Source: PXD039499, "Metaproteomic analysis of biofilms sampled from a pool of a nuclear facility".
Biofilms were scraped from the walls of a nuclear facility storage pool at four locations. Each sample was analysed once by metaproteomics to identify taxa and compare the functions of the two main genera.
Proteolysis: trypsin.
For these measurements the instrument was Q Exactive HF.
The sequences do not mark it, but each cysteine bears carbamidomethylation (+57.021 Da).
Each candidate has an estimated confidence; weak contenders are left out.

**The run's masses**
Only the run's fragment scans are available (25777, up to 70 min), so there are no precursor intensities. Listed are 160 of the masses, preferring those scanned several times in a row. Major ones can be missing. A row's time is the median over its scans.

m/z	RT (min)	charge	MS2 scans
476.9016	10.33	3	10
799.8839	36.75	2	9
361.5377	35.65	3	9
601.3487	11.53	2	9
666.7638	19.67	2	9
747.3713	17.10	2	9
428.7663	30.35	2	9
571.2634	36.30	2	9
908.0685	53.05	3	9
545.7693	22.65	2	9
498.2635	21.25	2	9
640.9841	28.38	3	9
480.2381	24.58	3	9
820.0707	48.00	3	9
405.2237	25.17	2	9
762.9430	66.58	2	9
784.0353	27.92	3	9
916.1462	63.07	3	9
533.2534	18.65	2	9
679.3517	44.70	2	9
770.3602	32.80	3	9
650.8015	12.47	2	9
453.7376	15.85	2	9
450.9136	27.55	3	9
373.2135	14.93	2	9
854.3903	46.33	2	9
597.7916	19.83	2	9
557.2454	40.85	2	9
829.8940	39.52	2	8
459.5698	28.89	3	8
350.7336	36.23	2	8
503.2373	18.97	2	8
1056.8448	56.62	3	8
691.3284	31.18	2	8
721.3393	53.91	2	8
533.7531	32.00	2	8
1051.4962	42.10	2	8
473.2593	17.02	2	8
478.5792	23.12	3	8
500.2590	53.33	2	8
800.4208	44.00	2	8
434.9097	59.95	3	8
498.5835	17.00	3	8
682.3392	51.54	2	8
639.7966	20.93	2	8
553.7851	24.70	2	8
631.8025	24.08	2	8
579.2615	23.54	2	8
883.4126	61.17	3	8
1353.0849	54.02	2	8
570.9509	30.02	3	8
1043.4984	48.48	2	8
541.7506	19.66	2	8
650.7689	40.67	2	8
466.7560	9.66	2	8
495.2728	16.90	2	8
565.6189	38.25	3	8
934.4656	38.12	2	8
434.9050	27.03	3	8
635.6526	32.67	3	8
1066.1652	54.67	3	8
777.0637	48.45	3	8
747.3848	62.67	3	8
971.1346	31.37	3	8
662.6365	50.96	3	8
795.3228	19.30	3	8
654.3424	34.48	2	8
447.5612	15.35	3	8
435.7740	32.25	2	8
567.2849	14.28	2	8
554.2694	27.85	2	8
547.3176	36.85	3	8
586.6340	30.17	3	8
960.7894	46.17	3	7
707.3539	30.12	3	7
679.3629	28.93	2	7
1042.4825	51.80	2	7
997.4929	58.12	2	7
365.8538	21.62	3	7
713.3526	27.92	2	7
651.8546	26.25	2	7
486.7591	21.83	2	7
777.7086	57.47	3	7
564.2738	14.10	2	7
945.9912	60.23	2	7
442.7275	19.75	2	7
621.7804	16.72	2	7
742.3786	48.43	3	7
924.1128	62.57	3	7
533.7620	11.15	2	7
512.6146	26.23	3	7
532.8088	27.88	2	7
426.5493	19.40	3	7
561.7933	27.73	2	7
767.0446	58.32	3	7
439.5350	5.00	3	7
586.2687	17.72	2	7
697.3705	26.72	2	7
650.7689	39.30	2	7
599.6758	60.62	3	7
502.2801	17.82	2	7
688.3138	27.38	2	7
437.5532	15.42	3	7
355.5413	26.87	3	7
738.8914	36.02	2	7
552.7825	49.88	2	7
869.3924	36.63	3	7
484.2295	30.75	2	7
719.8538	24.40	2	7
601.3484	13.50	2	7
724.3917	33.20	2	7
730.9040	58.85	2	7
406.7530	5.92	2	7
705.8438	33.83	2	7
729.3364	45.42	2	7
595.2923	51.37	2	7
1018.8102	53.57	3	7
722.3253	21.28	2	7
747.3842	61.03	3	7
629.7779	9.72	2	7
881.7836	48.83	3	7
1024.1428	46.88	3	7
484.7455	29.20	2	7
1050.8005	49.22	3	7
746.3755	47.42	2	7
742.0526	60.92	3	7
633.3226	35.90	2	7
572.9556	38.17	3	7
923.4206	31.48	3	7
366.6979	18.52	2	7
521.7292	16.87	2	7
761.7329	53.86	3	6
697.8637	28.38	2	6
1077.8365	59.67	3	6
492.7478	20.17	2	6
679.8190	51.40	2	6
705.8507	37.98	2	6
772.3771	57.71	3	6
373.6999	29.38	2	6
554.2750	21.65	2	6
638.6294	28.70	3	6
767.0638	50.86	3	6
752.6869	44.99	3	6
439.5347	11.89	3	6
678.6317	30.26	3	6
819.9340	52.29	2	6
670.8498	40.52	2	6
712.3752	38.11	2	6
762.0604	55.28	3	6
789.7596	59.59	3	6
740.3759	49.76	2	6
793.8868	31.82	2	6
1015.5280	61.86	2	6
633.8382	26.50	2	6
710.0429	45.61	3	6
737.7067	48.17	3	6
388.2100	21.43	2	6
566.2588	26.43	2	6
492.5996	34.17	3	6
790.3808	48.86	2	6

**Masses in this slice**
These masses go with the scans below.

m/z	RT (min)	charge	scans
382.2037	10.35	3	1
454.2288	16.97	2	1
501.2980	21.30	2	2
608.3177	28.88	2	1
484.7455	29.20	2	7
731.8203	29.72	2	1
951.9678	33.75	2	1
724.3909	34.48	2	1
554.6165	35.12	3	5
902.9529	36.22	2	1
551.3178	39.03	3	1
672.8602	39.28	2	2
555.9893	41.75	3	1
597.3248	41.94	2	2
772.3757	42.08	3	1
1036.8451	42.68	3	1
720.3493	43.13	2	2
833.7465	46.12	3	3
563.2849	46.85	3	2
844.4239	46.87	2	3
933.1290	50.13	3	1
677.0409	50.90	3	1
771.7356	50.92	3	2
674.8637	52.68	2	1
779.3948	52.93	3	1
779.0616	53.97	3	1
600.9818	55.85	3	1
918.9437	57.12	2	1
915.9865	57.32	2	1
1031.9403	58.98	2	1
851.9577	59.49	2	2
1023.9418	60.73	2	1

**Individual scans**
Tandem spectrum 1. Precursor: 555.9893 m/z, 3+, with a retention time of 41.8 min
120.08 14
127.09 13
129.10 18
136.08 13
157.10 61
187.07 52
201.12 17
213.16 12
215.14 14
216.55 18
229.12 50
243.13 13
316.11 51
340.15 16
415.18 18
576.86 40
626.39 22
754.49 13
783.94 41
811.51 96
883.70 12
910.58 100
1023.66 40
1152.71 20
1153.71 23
Match: VGEEVEIVGIR(me)PVQK (leaning)
Annotated peaks: 754.49 (y6+), 811.51 (y7+), 910.58 (y8+), 1023.66 (y9+), 1152.71 (y10+), 576.86 (y10++), 626.39 (y11++), 783.94 (y14++), 157.10 (b2+), 415.18 (b4+), 129.10 (a2+), 187.07 (GE internal), 201.12 (EV-CO internal), 213.16 (IV internal), 215.14 (EI-CO internal), 229.12 (EV internal), 243.13 (EI internal), 316.11 (GEE internal), 1153.71 (y10+ iso1)

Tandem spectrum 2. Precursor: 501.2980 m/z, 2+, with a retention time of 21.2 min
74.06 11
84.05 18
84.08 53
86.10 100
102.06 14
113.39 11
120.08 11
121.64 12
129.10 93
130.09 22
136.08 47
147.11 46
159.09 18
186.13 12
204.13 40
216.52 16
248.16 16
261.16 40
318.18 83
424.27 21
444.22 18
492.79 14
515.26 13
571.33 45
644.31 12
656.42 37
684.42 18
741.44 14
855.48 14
Match: RAPVFIGGGK (confident)
Annotated peaks: 147.11 (y1+), 204.13 (y2+), 261.16 (y3+), 318.18 (y4+), 424.27 (b4+), 571.33 (b5+), 684.42 (b6+), 741.44 (b7+), 855.48 (b9+), 129.10 (y1-H2O+), 130.09 (y1-NH3+), 186.13 (y2-H2O+), 656.42 (a6+), 492.79 (precursor-NH3++), 84.08 (imm K-NH3), 86.10 (imm L/I), 120.08 (imm F)

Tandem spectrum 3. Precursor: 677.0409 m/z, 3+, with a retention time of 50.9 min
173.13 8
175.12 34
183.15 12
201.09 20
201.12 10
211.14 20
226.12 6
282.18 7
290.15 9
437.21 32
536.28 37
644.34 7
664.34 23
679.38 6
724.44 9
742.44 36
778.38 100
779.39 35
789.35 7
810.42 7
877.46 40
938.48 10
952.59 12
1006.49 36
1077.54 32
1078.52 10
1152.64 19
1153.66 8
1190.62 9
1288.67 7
Match: VKATVATAPLAEVNQVFDR (confident)
Annotated peaks: 175.12 (y1+), 290.15 (y2+), 437.21 (y3+), 536.28 (y4+), 664.34 (y5+), 778.38 (y6+), 877.46 (y7+), 1006.49 (y8+), 1077.54 (y9+), 1190.62 (y10+), 644.34 (y11++), 742.44 (b8+), 952.59 (b10+), 1152.64 (b12+), 211.14 (b2-NH3+), 282.18 (b3-NH3+), 724.44 (b8-H2O+), 173.13 (TV-CO internal), 201.09 (AE internal), 201.12 (TV internal)

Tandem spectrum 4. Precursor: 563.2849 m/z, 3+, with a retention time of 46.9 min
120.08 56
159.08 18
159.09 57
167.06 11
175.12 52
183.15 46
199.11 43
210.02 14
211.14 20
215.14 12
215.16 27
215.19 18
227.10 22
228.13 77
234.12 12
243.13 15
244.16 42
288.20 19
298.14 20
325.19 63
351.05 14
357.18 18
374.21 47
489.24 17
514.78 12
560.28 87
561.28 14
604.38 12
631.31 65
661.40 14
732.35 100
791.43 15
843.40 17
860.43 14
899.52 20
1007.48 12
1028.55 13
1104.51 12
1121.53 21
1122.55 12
Match: GGLEPINFQTAADQAR (confident)
Annotated peaks: 175.12 (y1+), 374.21 (y3+), 489.24 (y4+), 560.28 (y5+), 631.31 (y6+), 732.35 (y7+), 860.43 (y8+), 1007.48 (y9+), 1121.53 (y10+), 561.28 (y10++), 228.13 (b3+), 357.18 (b4+), 843.40 (y8-NH3+), 1104.51 (y10-NH3+), 183.15 (PI-CO internal), 199.11 (EP-CO internal), 211.14 (PI internal), 215.14 (LE-CO internal), 227.10 (EP internal), 243.13 (LE internal), 325.19 (PIN internal), 120.08 (imm F)

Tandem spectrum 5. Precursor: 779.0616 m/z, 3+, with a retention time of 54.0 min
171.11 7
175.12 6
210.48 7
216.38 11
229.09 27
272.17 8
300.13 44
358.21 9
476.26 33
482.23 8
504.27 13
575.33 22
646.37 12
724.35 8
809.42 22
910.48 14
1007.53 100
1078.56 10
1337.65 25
Match: NNAVTITGVQN(deam)GSAPTYAVGFPR (fairly confident)
Annotated peaks: 175.12 (y1+), 272.17 (y2+), 476.26 (y4+), 575.33 (y5+), 646.37 (y6+), 809.42 (y7+), 910.48 (y8+), 1007.53 (y9+), 504.27 (y9++), 1078.56 (y10+), 1337.65 (y13+), 229.09 (b2+), 300.13 (b3+), 724.35 (y14-H2O++), 482.23 (b5-H2O+), 171.11 (AV internal)

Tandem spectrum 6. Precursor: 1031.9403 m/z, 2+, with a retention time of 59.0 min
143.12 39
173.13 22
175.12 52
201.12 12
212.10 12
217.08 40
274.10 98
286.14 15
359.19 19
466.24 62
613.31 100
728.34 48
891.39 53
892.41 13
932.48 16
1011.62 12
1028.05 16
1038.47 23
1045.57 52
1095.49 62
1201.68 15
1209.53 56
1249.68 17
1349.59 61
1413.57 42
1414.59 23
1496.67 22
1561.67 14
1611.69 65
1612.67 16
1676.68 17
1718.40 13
Match: SEGIDFGM(ox)NGFYDFGSFR as its M+1 isotope (confident)
Annotated peaks: 175.12 (y1+), 466.24 (y4+), 613.31 (y5+), 728.34 (y6+), 1038.47 (y8+), 1095.49 (y9+), 1209.53 (y10+), 217.08 (b2+), 274.10 (b3+), 1349.59 (y12-CH4SO+), 1611.69 (y14-CH4SO+), 1676.68 (b16-CH4SO+), 286.14 (GID internal)

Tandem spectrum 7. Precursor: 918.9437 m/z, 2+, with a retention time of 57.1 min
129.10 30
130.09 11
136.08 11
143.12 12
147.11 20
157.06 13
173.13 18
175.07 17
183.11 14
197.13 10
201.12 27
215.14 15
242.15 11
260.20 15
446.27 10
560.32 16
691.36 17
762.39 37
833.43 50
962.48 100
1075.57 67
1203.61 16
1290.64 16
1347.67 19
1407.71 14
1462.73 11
Match: ISSSDGSQIEAAMNWIK (confident)
Annotated peaks: 147.11 (y1+), 260.20 (y2+), 446.27 (y3+), 560.32 (y4+), 691.36 (y5+), 762.39 (y6+), 833.43 (y7+), 962.48 (y8+), 1075.57 (y9+), 1203.61 (y10+), 1290.64 (y11+), 1347.67 (y12+), 201.12 (b2+), 129.10 (y1-H2O+), 130.09 (y1-NH3+), 183.11 (b2-H2O+), 173.13 (a2+), 157.06 (SS-H2O internal), 175.07 (SS internal), 242.15 (QI internal)

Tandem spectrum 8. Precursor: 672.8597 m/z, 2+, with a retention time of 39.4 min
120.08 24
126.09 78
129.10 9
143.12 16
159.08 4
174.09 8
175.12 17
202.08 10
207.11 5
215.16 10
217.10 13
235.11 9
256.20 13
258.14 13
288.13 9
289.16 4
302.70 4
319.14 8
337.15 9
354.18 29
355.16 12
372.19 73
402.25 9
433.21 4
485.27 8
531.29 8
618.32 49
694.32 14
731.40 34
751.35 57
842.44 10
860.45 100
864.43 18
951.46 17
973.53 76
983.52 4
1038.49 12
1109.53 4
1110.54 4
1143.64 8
Match: KENIDVDKLDR (tentative)
Annotated peaks: 175.12 (y1+), 860.45 (y7+), 973.53 (y8+), 258.14 (b2+), 372.19 (b3+), 485.27 (b4+), 842.44 (y7-H2O+), 354.18 (b3-H2O+), 355.16 (b3-NH3+)

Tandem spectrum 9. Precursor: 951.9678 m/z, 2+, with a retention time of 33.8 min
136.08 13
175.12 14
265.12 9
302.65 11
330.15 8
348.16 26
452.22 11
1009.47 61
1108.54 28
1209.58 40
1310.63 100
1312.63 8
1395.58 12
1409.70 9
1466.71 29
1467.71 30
Match: YTTAGVTTVNSQEVGGYR (confident)
Annotated peaks: 175.12 (y1+), 452.22 (y4+), 1009.47 (y9+), 1108.54 (y10+), 1209.58 (y11+), 1310.63 (y12+), 1409.70 (y13+), 1466.71 (y14+), 265.12 (b2+), 348.16 (b3-H2O+), 136.08 (imm Y), 1467.71 (y14+ iso1)

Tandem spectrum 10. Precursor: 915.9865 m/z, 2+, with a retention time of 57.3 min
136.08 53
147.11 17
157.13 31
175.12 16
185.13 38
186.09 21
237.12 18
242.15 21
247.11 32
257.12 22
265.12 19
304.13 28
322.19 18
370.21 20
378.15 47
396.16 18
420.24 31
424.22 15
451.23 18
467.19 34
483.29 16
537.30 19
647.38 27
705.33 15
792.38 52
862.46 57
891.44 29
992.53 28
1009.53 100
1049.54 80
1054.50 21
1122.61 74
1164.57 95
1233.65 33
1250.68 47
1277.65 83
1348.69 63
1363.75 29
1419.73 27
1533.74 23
Match: ALLNAALDGSLNQVEFR (confident)
Annotated peaks: 175.12 (y1+), 322.19 (y2+), 451.23 (y3+), 992.53 (y8+), 1049.54 (y9+), 1164.57 (y10+), 1277.65 (y11+), 1348.69 (y12+), 1419.73 (y13+), 1533.74 (y14+), 185.13 (b2+), 483.29 (b5+), 537.30 (b6-NH3+), 157.13 (a2+), 257.12 (NAA internal), 370.21 (LNAA internal)

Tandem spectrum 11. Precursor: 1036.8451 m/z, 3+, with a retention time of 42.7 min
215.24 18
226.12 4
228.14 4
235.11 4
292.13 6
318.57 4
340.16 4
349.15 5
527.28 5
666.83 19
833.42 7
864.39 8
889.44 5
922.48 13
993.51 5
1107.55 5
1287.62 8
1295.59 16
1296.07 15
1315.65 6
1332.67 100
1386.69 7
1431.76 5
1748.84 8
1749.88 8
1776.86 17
Match: YANITNRPGANDVYQVPQNASYNIVNGR (fairly confident)
Annotated peaks: 922.48 (y8+), 993.51 (y9+), 1107.55 (y10+), 1332.67 (y12+), 666.83 (y12++), 235.11 (b2+), 349.15 (b3+), 833.42 (b7+), 1287.62 (b12+), 1386.69 (b13+), 1776.86 (b16+), 1315.65 (y12-NH3+), 226.12 (PQ internal), 228.14 (NI internal), 292.13 (YQ internal), 340.16 (PQN internal)

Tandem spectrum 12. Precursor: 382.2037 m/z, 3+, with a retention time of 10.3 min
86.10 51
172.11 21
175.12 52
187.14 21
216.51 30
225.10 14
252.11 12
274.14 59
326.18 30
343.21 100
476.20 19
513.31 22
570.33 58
Match: SHHNVGGLPAR (confident)
Annotated peaks: 175.12 (y1+), 343.21 (y3+), 172.11 (y3++), 513.31 (y5+), 570.33 (y6+), 225.10 (b2+), 476.20 (b4+), 252.11 (HN internal), 86.10 (imm L/I)

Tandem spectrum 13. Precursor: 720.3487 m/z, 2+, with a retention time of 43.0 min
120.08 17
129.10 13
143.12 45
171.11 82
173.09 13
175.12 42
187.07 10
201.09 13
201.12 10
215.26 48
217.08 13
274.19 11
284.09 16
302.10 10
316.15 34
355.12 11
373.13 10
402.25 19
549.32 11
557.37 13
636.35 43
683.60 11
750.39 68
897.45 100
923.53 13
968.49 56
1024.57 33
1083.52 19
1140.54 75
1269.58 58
Match: VAEGDAFNSFQVR (confident)
Annotated peaks: 175.12 (y1+), 274.19 (y2+), 402.25 (y3+), 549.32 (y4+), 636.35 (y5+), 750.39 (y6+), 897.45 (y7+), 968.49 (y8+), 1083.52 (y9+), 1140.54 (y10+), 1269.58 (y11+), 171.11 (b2+), 143.12 (a2+), 173.09 (AE-CO internal), 187.07 (EG internal), 201.09 (AE internal), 284.09 (EGD-H2O internal), 302.10 (EGD internal), 373.13 (AEGD internal), 120.08 (imm F)

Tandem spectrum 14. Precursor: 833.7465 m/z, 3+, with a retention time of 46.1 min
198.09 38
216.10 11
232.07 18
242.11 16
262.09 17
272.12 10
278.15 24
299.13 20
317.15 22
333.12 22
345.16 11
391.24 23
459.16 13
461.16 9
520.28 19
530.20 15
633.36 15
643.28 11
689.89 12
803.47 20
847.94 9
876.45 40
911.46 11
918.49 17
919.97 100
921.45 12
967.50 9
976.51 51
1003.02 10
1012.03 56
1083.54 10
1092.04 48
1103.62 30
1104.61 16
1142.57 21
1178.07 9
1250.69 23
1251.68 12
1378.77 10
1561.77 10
Match: GSATCALSGSNDKFGKDAVLELMK (confident)
Annotated peaks: 278.15 (y2+), 391.24 (y3+), 520.28 (y4+), 633.36 (y5+), 803.47 (y7+), 918.49 (y8+), 1103.62 (y10+), 1250.69 (y11+), 1378.77 (y12+), 689.89 (y12++), 847.94 (y15++), 876.45 (y16++), 919.97 (y17++), 976.51 (y18++), 1012.03 (y19++), 1092.04 (y20++), 1142.57 (y21++), 1178.07 (y22++), 216.10 (b3+), 317.15 (b4+), 911.46 (y17-NH3++), 967.50 (y18-H2O++), 1003.02 (y19-H2O++), 1083.54 (y20-NH3++), 198.09 (b3-H2O+), 299.13 (b4-H2O+), 459.16 (b5-H2O+), 530.20 (b6-H2O+), 643.28 (b7-H2O+), 232.07 (CA internal), 262.09 (TC internal), 333.12 (ATC internal), 345.16 (CAL internal)

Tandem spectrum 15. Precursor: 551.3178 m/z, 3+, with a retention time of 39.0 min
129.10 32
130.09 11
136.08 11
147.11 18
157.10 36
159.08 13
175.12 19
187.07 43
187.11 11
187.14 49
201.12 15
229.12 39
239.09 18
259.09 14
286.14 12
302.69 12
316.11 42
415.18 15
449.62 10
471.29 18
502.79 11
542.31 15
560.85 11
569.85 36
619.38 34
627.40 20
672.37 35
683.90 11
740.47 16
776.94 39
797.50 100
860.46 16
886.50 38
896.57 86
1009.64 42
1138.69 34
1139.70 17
Match: VGEEVEIVGIRPVQK (confident)
Annotated peaks: 147.11 (y1+), 471.29 (y4+), 627.40 (y5+), 740.47 (y6+), 797.50 (y7+), 896.57 (y8+), 1009.64 (y9+), 1138.69 (y10+), 569.85 (y10++), 619.38 (y11++), 683.90 (y12++), 776.94 (y14++), 157.10 (b2+), 286.14 (b3+), 415.18 (b4+), 130.09 (y1-NH3+), 560.85 (y10-H2O++), 129.10 (a2+), 159.08 (GE-CO internal), 187.07 (GE internal), 201.12 (EV-CO internal), 229.12 (EV internal), 259.09 (EE internal), 316.11 (GEE internal)

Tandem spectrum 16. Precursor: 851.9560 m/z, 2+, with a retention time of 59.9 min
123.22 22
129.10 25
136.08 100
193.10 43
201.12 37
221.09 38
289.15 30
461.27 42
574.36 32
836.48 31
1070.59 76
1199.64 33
Match: GYLGLEYAYVLGLSGK (fairly confident)
Annotated peaks: 461.27 (y5+), 574.36 (y6+), 836.48 (y8+), 1070.59 (y10+), 1199.64 (y11+), 221.09 (b2+), 129.10 (y1-H2O+), 193.10 (a2+), 201.12 (LS internal), 136.08 (imm Y)

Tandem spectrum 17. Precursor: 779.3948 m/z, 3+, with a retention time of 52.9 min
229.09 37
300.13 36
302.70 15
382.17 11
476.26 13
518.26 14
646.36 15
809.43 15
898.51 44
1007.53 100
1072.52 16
Match: NNAVTITGVQN(deam)GSAPTYAVGFPR as its M+1 isotope (fairly confident)
Annotated peaks: 476.26 (y4+), 646.36 (y6+), 809.43 (y7+), 1007.53 (y9+), 229.09 (b2+), 300.13 (b3+), 382.17 (b4-NH3+)

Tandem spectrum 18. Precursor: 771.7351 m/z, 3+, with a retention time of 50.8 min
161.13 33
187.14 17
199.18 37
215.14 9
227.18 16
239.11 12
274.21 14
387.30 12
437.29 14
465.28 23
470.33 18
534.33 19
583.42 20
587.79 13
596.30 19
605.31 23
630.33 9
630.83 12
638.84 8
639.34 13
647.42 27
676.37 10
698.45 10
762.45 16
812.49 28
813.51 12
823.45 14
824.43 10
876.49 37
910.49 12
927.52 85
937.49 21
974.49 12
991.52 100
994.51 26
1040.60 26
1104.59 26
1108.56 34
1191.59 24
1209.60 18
Match: no confident match

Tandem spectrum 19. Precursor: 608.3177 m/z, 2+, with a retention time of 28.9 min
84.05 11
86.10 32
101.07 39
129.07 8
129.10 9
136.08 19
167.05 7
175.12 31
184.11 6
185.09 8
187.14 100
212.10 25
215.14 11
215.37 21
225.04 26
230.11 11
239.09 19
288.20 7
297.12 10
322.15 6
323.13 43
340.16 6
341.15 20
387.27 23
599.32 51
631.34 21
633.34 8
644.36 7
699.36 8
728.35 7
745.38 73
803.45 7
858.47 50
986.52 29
Match: QTQINEDVIR (confident)
Annotated peaks: 175.12 (y1+), 288.20 (y2+), 387.27 (y3+), 631.34 (y5+), 745.38 (y6+), 858.47 (y7+), 986.52 (y8+), 230.11 (b2+), 728.35 (y6-NH3+), 212.10 (b2-H2O+), 340.16 (b3-H2O+), 341.15 (b3-NH3+), 101.07 (a1+), 599.32 (precursor-H2O++), 84.05 (imm E-H2O), 86.10 (imm L/I)

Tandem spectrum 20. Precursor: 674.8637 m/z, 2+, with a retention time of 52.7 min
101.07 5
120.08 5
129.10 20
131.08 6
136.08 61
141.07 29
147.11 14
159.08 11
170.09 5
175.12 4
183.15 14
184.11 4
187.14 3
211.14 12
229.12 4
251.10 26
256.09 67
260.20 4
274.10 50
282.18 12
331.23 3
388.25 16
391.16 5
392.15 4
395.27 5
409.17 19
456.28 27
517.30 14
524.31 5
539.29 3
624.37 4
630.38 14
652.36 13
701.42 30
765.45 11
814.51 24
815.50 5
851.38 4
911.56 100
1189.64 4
Match: GTDYPLALEGALK as its M+1 isotope (confident)
Annotated peaks: 147.11 (y1+), 260.20 (y2+), 331.23 (y3+), 388.25 (y4+), 517.30 (y5+), 630.38 (y6+), 701.42 (y7+), 814.51 (y8+), 911.56 (y9+), 456.28 (y9++), 1189.64 (y11+), 159.08 (b2+), 274.10 (b3+), 129.10 (y1-H2O+), 141.07 (b2-H2O+), 256.09 (b3-H2O+), 131.08 (a2+), 183.15 (PL-CO internal), 211.14 (PL internal), 282.18 (PLA internal), 395.27 (PLAL internal), 524.31 (PLALE internal), 136.08 (imm Y)

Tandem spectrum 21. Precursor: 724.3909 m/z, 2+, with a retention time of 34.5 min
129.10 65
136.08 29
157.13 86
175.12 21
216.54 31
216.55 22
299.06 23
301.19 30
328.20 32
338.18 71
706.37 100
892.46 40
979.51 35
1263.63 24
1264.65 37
Match: no confident match

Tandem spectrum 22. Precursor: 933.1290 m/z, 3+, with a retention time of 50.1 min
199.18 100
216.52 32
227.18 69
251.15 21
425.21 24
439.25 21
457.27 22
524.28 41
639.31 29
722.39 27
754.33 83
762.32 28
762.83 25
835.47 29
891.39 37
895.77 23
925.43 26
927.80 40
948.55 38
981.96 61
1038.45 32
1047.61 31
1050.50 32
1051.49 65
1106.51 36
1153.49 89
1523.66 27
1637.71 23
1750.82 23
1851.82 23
Match: IIETLQHIVLNNQQDFHDDVSYR (fairly confident)
Annotated peaks: 425.21 (y3+), 524.28 (y4+), 639.31 (y5+), 754.33 (y6+), 891.39 (y7+), 1038.45 (y8+), 1153.49 (y9+), 1523.66 (y12+), 762.32 (y12++), 1637.71 (y13+), 925.43 (y15++), 981.96 (y16++), 1050.50 (y17++), 227.18 (b2+), 457.27 (b4+), 835.47 (b7+), 948.55 (b8+), 1047.61 (b9+), 439.25 (b4-H2O+), 199.18 (a2+), 251.15 (HI internal)

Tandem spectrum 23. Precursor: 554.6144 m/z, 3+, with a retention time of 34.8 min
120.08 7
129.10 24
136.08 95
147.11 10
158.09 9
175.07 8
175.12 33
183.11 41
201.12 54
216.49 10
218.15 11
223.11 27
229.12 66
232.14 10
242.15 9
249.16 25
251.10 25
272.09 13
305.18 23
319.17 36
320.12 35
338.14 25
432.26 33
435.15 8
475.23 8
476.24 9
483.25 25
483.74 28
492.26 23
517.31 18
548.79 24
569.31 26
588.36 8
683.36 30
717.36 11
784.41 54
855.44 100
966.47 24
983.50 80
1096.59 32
Match: LDSSYLQATNHLSGR (confident)
Annotated peaks: 175.12 (y1+), 232.14 (y2+), 319.17 (y3+), 432.26 (y4+), 569.31 (y5+), 683.36 (y6+), 784.41 (y7+), 855.44 (y8+), 983.50 (y9+), 492.26 (y9++), 1096.59 (y10+), 548.79 (y10++), 717.36 (y13++), 229.12 (b2+), 158.09 (y1-NH3+), 966.47 (y9-NH3+), 483.25 (y9-H2O++), 483.74 (y9-NH3++), 201.12 (a2+), 175.07 (SS internal), 223.11 (SY-CO internal), 242.15 (LQ internal), 251.10 (SY internal), 320.12 (SSY-H2O internal), 338.14 (SSY internal), 136.08 (imm Y)

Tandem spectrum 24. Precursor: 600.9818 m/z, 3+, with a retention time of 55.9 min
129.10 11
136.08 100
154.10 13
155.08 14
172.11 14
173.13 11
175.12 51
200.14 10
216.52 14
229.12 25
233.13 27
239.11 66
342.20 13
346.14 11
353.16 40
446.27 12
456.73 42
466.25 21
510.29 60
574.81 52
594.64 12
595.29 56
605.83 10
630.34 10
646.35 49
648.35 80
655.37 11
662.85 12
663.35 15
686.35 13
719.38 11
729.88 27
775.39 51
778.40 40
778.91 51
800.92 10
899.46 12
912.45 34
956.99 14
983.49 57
Match: QAYLDLIAHEAETAVR as its M+1 isotope (confident)
Annotated peaks: 175.12 (y1+), 446.27 (y4+), 646.35 (y6+), 775.39 (y7+), 912.45 (y8+), 456.73 (y8++), 983.49 (y9+), 662.85 (y12++), 719.38 (y13++), 800.92 (y14++), 346.14 (b3-NH3+), 686.35 (b6-H2O+), 172.11 (a2+), 594.64 (precursor-H2O+++), 229.12 (LD internal), 342.20 (LDL internal), 136.08 (imm Y), 663.35 (y12++ iso1)

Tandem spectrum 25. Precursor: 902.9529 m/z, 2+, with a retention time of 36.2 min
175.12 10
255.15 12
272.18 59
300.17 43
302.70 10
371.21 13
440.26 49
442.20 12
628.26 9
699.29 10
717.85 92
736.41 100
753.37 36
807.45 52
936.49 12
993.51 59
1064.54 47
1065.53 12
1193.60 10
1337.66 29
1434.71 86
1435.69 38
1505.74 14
Match: WLAPGSEAGEAPAQPAPR (confident)
Annotated peaks: 175.12 (y1+), 272.18 (y2+), 440.26 (y4+), 736.41 (y7+), 807.45 (y8+), 936.49 (y9+), 993.51 (y10+), 1064.54 (y11+), 1193.60 (y12+), 1337.66 (y14+), 1434.71 (y15+), 717.85 (y15++), 1505.74 (y16+), 753.37 (y16++), 300.17 (b2+), 371.21 (b3+), 255.15 (y2-NH3+)

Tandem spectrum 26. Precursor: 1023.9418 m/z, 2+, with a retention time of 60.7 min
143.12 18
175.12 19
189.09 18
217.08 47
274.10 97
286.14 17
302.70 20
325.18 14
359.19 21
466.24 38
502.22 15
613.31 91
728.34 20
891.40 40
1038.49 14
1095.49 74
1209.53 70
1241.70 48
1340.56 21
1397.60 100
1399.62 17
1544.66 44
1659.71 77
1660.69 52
Match: SEGIDFGMNGFYDFGSFR as its M+1 isotope (confident)
Annotated peaks: 175.12 (y1+), 466.24 (y4+), 613.31 (y5+), 728.34 (y6+), 891.40 (y7+), 1095.49 (y9+), 1209.53 (y10+), 1340.56 (y11+), 1397.60 (y12+), 1544.66 (y13+), 1659.71 (y14+), 217.08 (b2+), 274.10 (b3+), 502.22 (b5+), 189.09 (a2+), 286.14 (GID internal)

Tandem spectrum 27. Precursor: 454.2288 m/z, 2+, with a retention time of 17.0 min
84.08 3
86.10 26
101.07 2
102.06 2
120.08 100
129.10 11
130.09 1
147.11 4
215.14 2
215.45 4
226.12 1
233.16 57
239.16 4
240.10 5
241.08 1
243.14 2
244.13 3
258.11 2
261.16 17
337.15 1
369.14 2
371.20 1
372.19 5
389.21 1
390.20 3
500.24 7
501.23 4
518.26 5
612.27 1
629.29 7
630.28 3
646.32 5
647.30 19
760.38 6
Match: FLEQENK (confident)
Annotated peaks: 147.11 (y1+), 760.38 (y6+), 261.16 (b2+), 390.20 (b3+), 518.26 (b4+), 647.30 (b5+), 129.10 (y1-H2O+), 130.09 (y1-NH3+), 244.13 (y2-NH3+), 372.19 (b3-H2O+), 500.24 (b4-H2O+), 501.23 (b4-NH3+), 629.29 (b5-H2O+), 233.16 (a2+), 240.10 (EQ-H2O internal), 258.11 (EQ internal), 84.08 (imm K-NH3), 86.10 (imm L/I), 101.07 (imm Q), 102.06 (imm E), 120.08 (imm F)

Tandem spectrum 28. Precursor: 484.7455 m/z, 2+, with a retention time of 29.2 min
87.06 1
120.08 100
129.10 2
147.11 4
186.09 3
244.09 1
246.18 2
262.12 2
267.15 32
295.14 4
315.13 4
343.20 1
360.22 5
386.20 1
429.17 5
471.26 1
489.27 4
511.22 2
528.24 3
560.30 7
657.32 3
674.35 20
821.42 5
Match: FFNAENVK (confident)
Annotated peaks: 147.11 (y1+), 246.18 (y2+), 360.22 (y3+), 489.27 (y4+), 560.30 (y5+), 674.35 (y6+), 821.42 (y7+), 295.14 (b2+), 129.10 (y1-H2O+), 343.20 (y3-NH3+), 471.26 (y4-H2O+), 657.32 (y6-NH3+), 267.15 (a2+), 186.09 (NA internal), 244.09 (EN internal), 262.12 (FN internal), 315.13 (NAE internal), 429.17 (NAEN internal), 87.06 (imm N), 120.08 (imm F)

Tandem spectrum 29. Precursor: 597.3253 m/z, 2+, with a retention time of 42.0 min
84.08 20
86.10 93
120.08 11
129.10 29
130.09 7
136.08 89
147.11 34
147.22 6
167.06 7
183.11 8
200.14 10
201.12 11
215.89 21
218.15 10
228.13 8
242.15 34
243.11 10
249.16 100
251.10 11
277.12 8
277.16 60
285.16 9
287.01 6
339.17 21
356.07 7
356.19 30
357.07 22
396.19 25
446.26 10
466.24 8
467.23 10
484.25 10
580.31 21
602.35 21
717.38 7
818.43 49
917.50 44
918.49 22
Match: LYVTDGVDIAK (confident)
Annotated peaks: 147.11 (y1+), 218.15 (y2+), 446.26 (y4+), 602.35 (y6+), 717.38 (y7+), 818.43 (y8+), 917.50 (y9+), 277.16 (b2+), 129.10 (y1-H2O+), 130.09 (y1-NH3+), 200.14 (y2-H2O+), 201.12 (y2-NH3+), 249.16 (a2+), 84.08 (imm K-NH3), 86.10 (imm L/I), 136.08 (imm Y)

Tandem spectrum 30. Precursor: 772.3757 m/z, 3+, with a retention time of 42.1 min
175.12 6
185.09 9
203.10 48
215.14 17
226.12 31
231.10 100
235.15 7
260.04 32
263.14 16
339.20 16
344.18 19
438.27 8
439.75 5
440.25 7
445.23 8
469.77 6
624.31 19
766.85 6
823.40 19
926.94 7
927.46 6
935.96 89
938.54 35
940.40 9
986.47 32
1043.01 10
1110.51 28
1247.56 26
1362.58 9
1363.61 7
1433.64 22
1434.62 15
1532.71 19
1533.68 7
Match: TEITPQIVADHGLSEEEYQR (confident)
Annotated peaks: 175.12 (y1+), 940.40 (y7+), 1110.51 (y9+), 1247.56 (y10+), 1362.58 (y11+), 1433.64 (y12+), 1532.71 (y13+), 766.85 (y13++), 823.40 (y14++), 935.96 (y16++), 986.47 (y17++), 1043.01 (y18++), 231.10 (b2+), 344.18 (b3+), 445.23 (b4+), 926.94 (y16-H2O++), 203.10 (a2+), 215.14 (IT internal), 226.12 (PQ internal), 339.20 (PQI internal), 438.27 (PQIV internal), 440.25 (ITPQ internal)

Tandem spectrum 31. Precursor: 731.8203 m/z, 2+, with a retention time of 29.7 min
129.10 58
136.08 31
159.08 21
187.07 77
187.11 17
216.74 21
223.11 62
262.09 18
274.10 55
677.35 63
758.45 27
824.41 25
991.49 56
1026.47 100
Match: GESYSDFGETATAK (fairly confident)
Annotated peaks: 677.35 (y7+), 824.41 (y8+), 1026.47 (y10+), 187.07 (b2+), 274.10 (b3+), 129.10 (y1-H2O+), 159.08 (a2+), 136.08 (imm Y)

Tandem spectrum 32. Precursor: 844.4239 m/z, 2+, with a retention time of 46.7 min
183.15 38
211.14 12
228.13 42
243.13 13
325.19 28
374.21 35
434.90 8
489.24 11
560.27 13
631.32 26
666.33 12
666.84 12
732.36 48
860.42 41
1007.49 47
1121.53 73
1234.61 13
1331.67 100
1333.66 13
The same neutral mass as scan 4, at another charge and at about the same time. Shared peaks include that scan's y3+, y4+, y5+, y6+, y7+, y8+, y9+ and y10+.
Match: GGLEPINFQTAADQAR (confident)
Annotated peaks: 374.21 (y3+), 489.24 (y4+), 560.27 (y5+), 631.32 (y6+), 732.36 (y7+), 860.42 (y8+), 1007.49 (y9+), 1121.53 (y10+), 1234.61 (y11+), 1331.67 (y12+), 666.33 (y12++), 228.13 (b3+), 183.15 (PI-CO internal), 211.14 (PI internal), 243.13 (LE internal), 325.19 (PIN internal)

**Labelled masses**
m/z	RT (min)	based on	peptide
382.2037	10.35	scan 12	SHHNVGGLPAR
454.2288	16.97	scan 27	FLEQENK
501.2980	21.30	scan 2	RAPVFIGGGK
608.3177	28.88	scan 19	QTQINEDVIR
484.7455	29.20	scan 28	FFNAENVK
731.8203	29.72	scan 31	GESYSDFGETATAK
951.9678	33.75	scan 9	YTTAGVTTVNSQEVGGYR
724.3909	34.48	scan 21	unknown
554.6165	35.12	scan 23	LDSSYLQATNHLSGR
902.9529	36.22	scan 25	WLAPGSEAGEAPAQPAPR
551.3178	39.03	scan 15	VGEEVEIVGIRPVQK
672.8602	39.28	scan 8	KENIDVDKLDR (uncertain)
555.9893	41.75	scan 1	VGEEVEIVGIR(me)PVQK (uncertain)
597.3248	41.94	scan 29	LYVTDGVDIAK
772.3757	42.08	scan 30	TEITPQIVADHGLSEEEYQR
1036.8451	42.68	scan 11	YANITNRPGANDVYQVPQNASYNIVNGR
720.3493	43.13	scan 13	VAEGDAFNSFQVR
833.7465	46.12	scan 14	GSATCALSGSNDKFGKDAVLELMK
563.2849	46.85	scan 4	GGLEPINFQTAADQAR
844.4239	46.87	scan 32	GGLEPINFQTAADQAR
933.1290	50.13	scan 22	IIETLQHIVLNNQQDFHDDVSYR
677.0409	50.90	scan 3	VKATVATAPLAEVNQVFDR
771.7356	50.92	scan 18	unknown
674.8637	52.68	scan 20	GTDYPLALEGALK as its M+1 isotope
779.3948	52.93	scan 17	NNAVTITGVQN(deam)GSAPTYAVGFPR as its M+1 isotope
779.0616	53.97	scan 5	NNAVTITGVQN(deam)GSAPTYAVGFPR
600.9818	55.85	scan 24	QAYLDLIAHEAETAVR as its M+1 isotope
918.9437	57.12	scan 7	ISSSDGSQIEAAMNWIK
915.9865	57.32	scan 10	ALLNAALDGSLNQVEFR
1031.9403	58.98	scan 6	SEGIDFGM(ox)NGFYDFGSFR as its M+1 isotope
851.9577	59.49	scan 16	GYLGLEYAYVLGLSGK
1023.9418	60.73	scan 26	SEGIDFGMNGFYDFGSFR as its M+1 isotope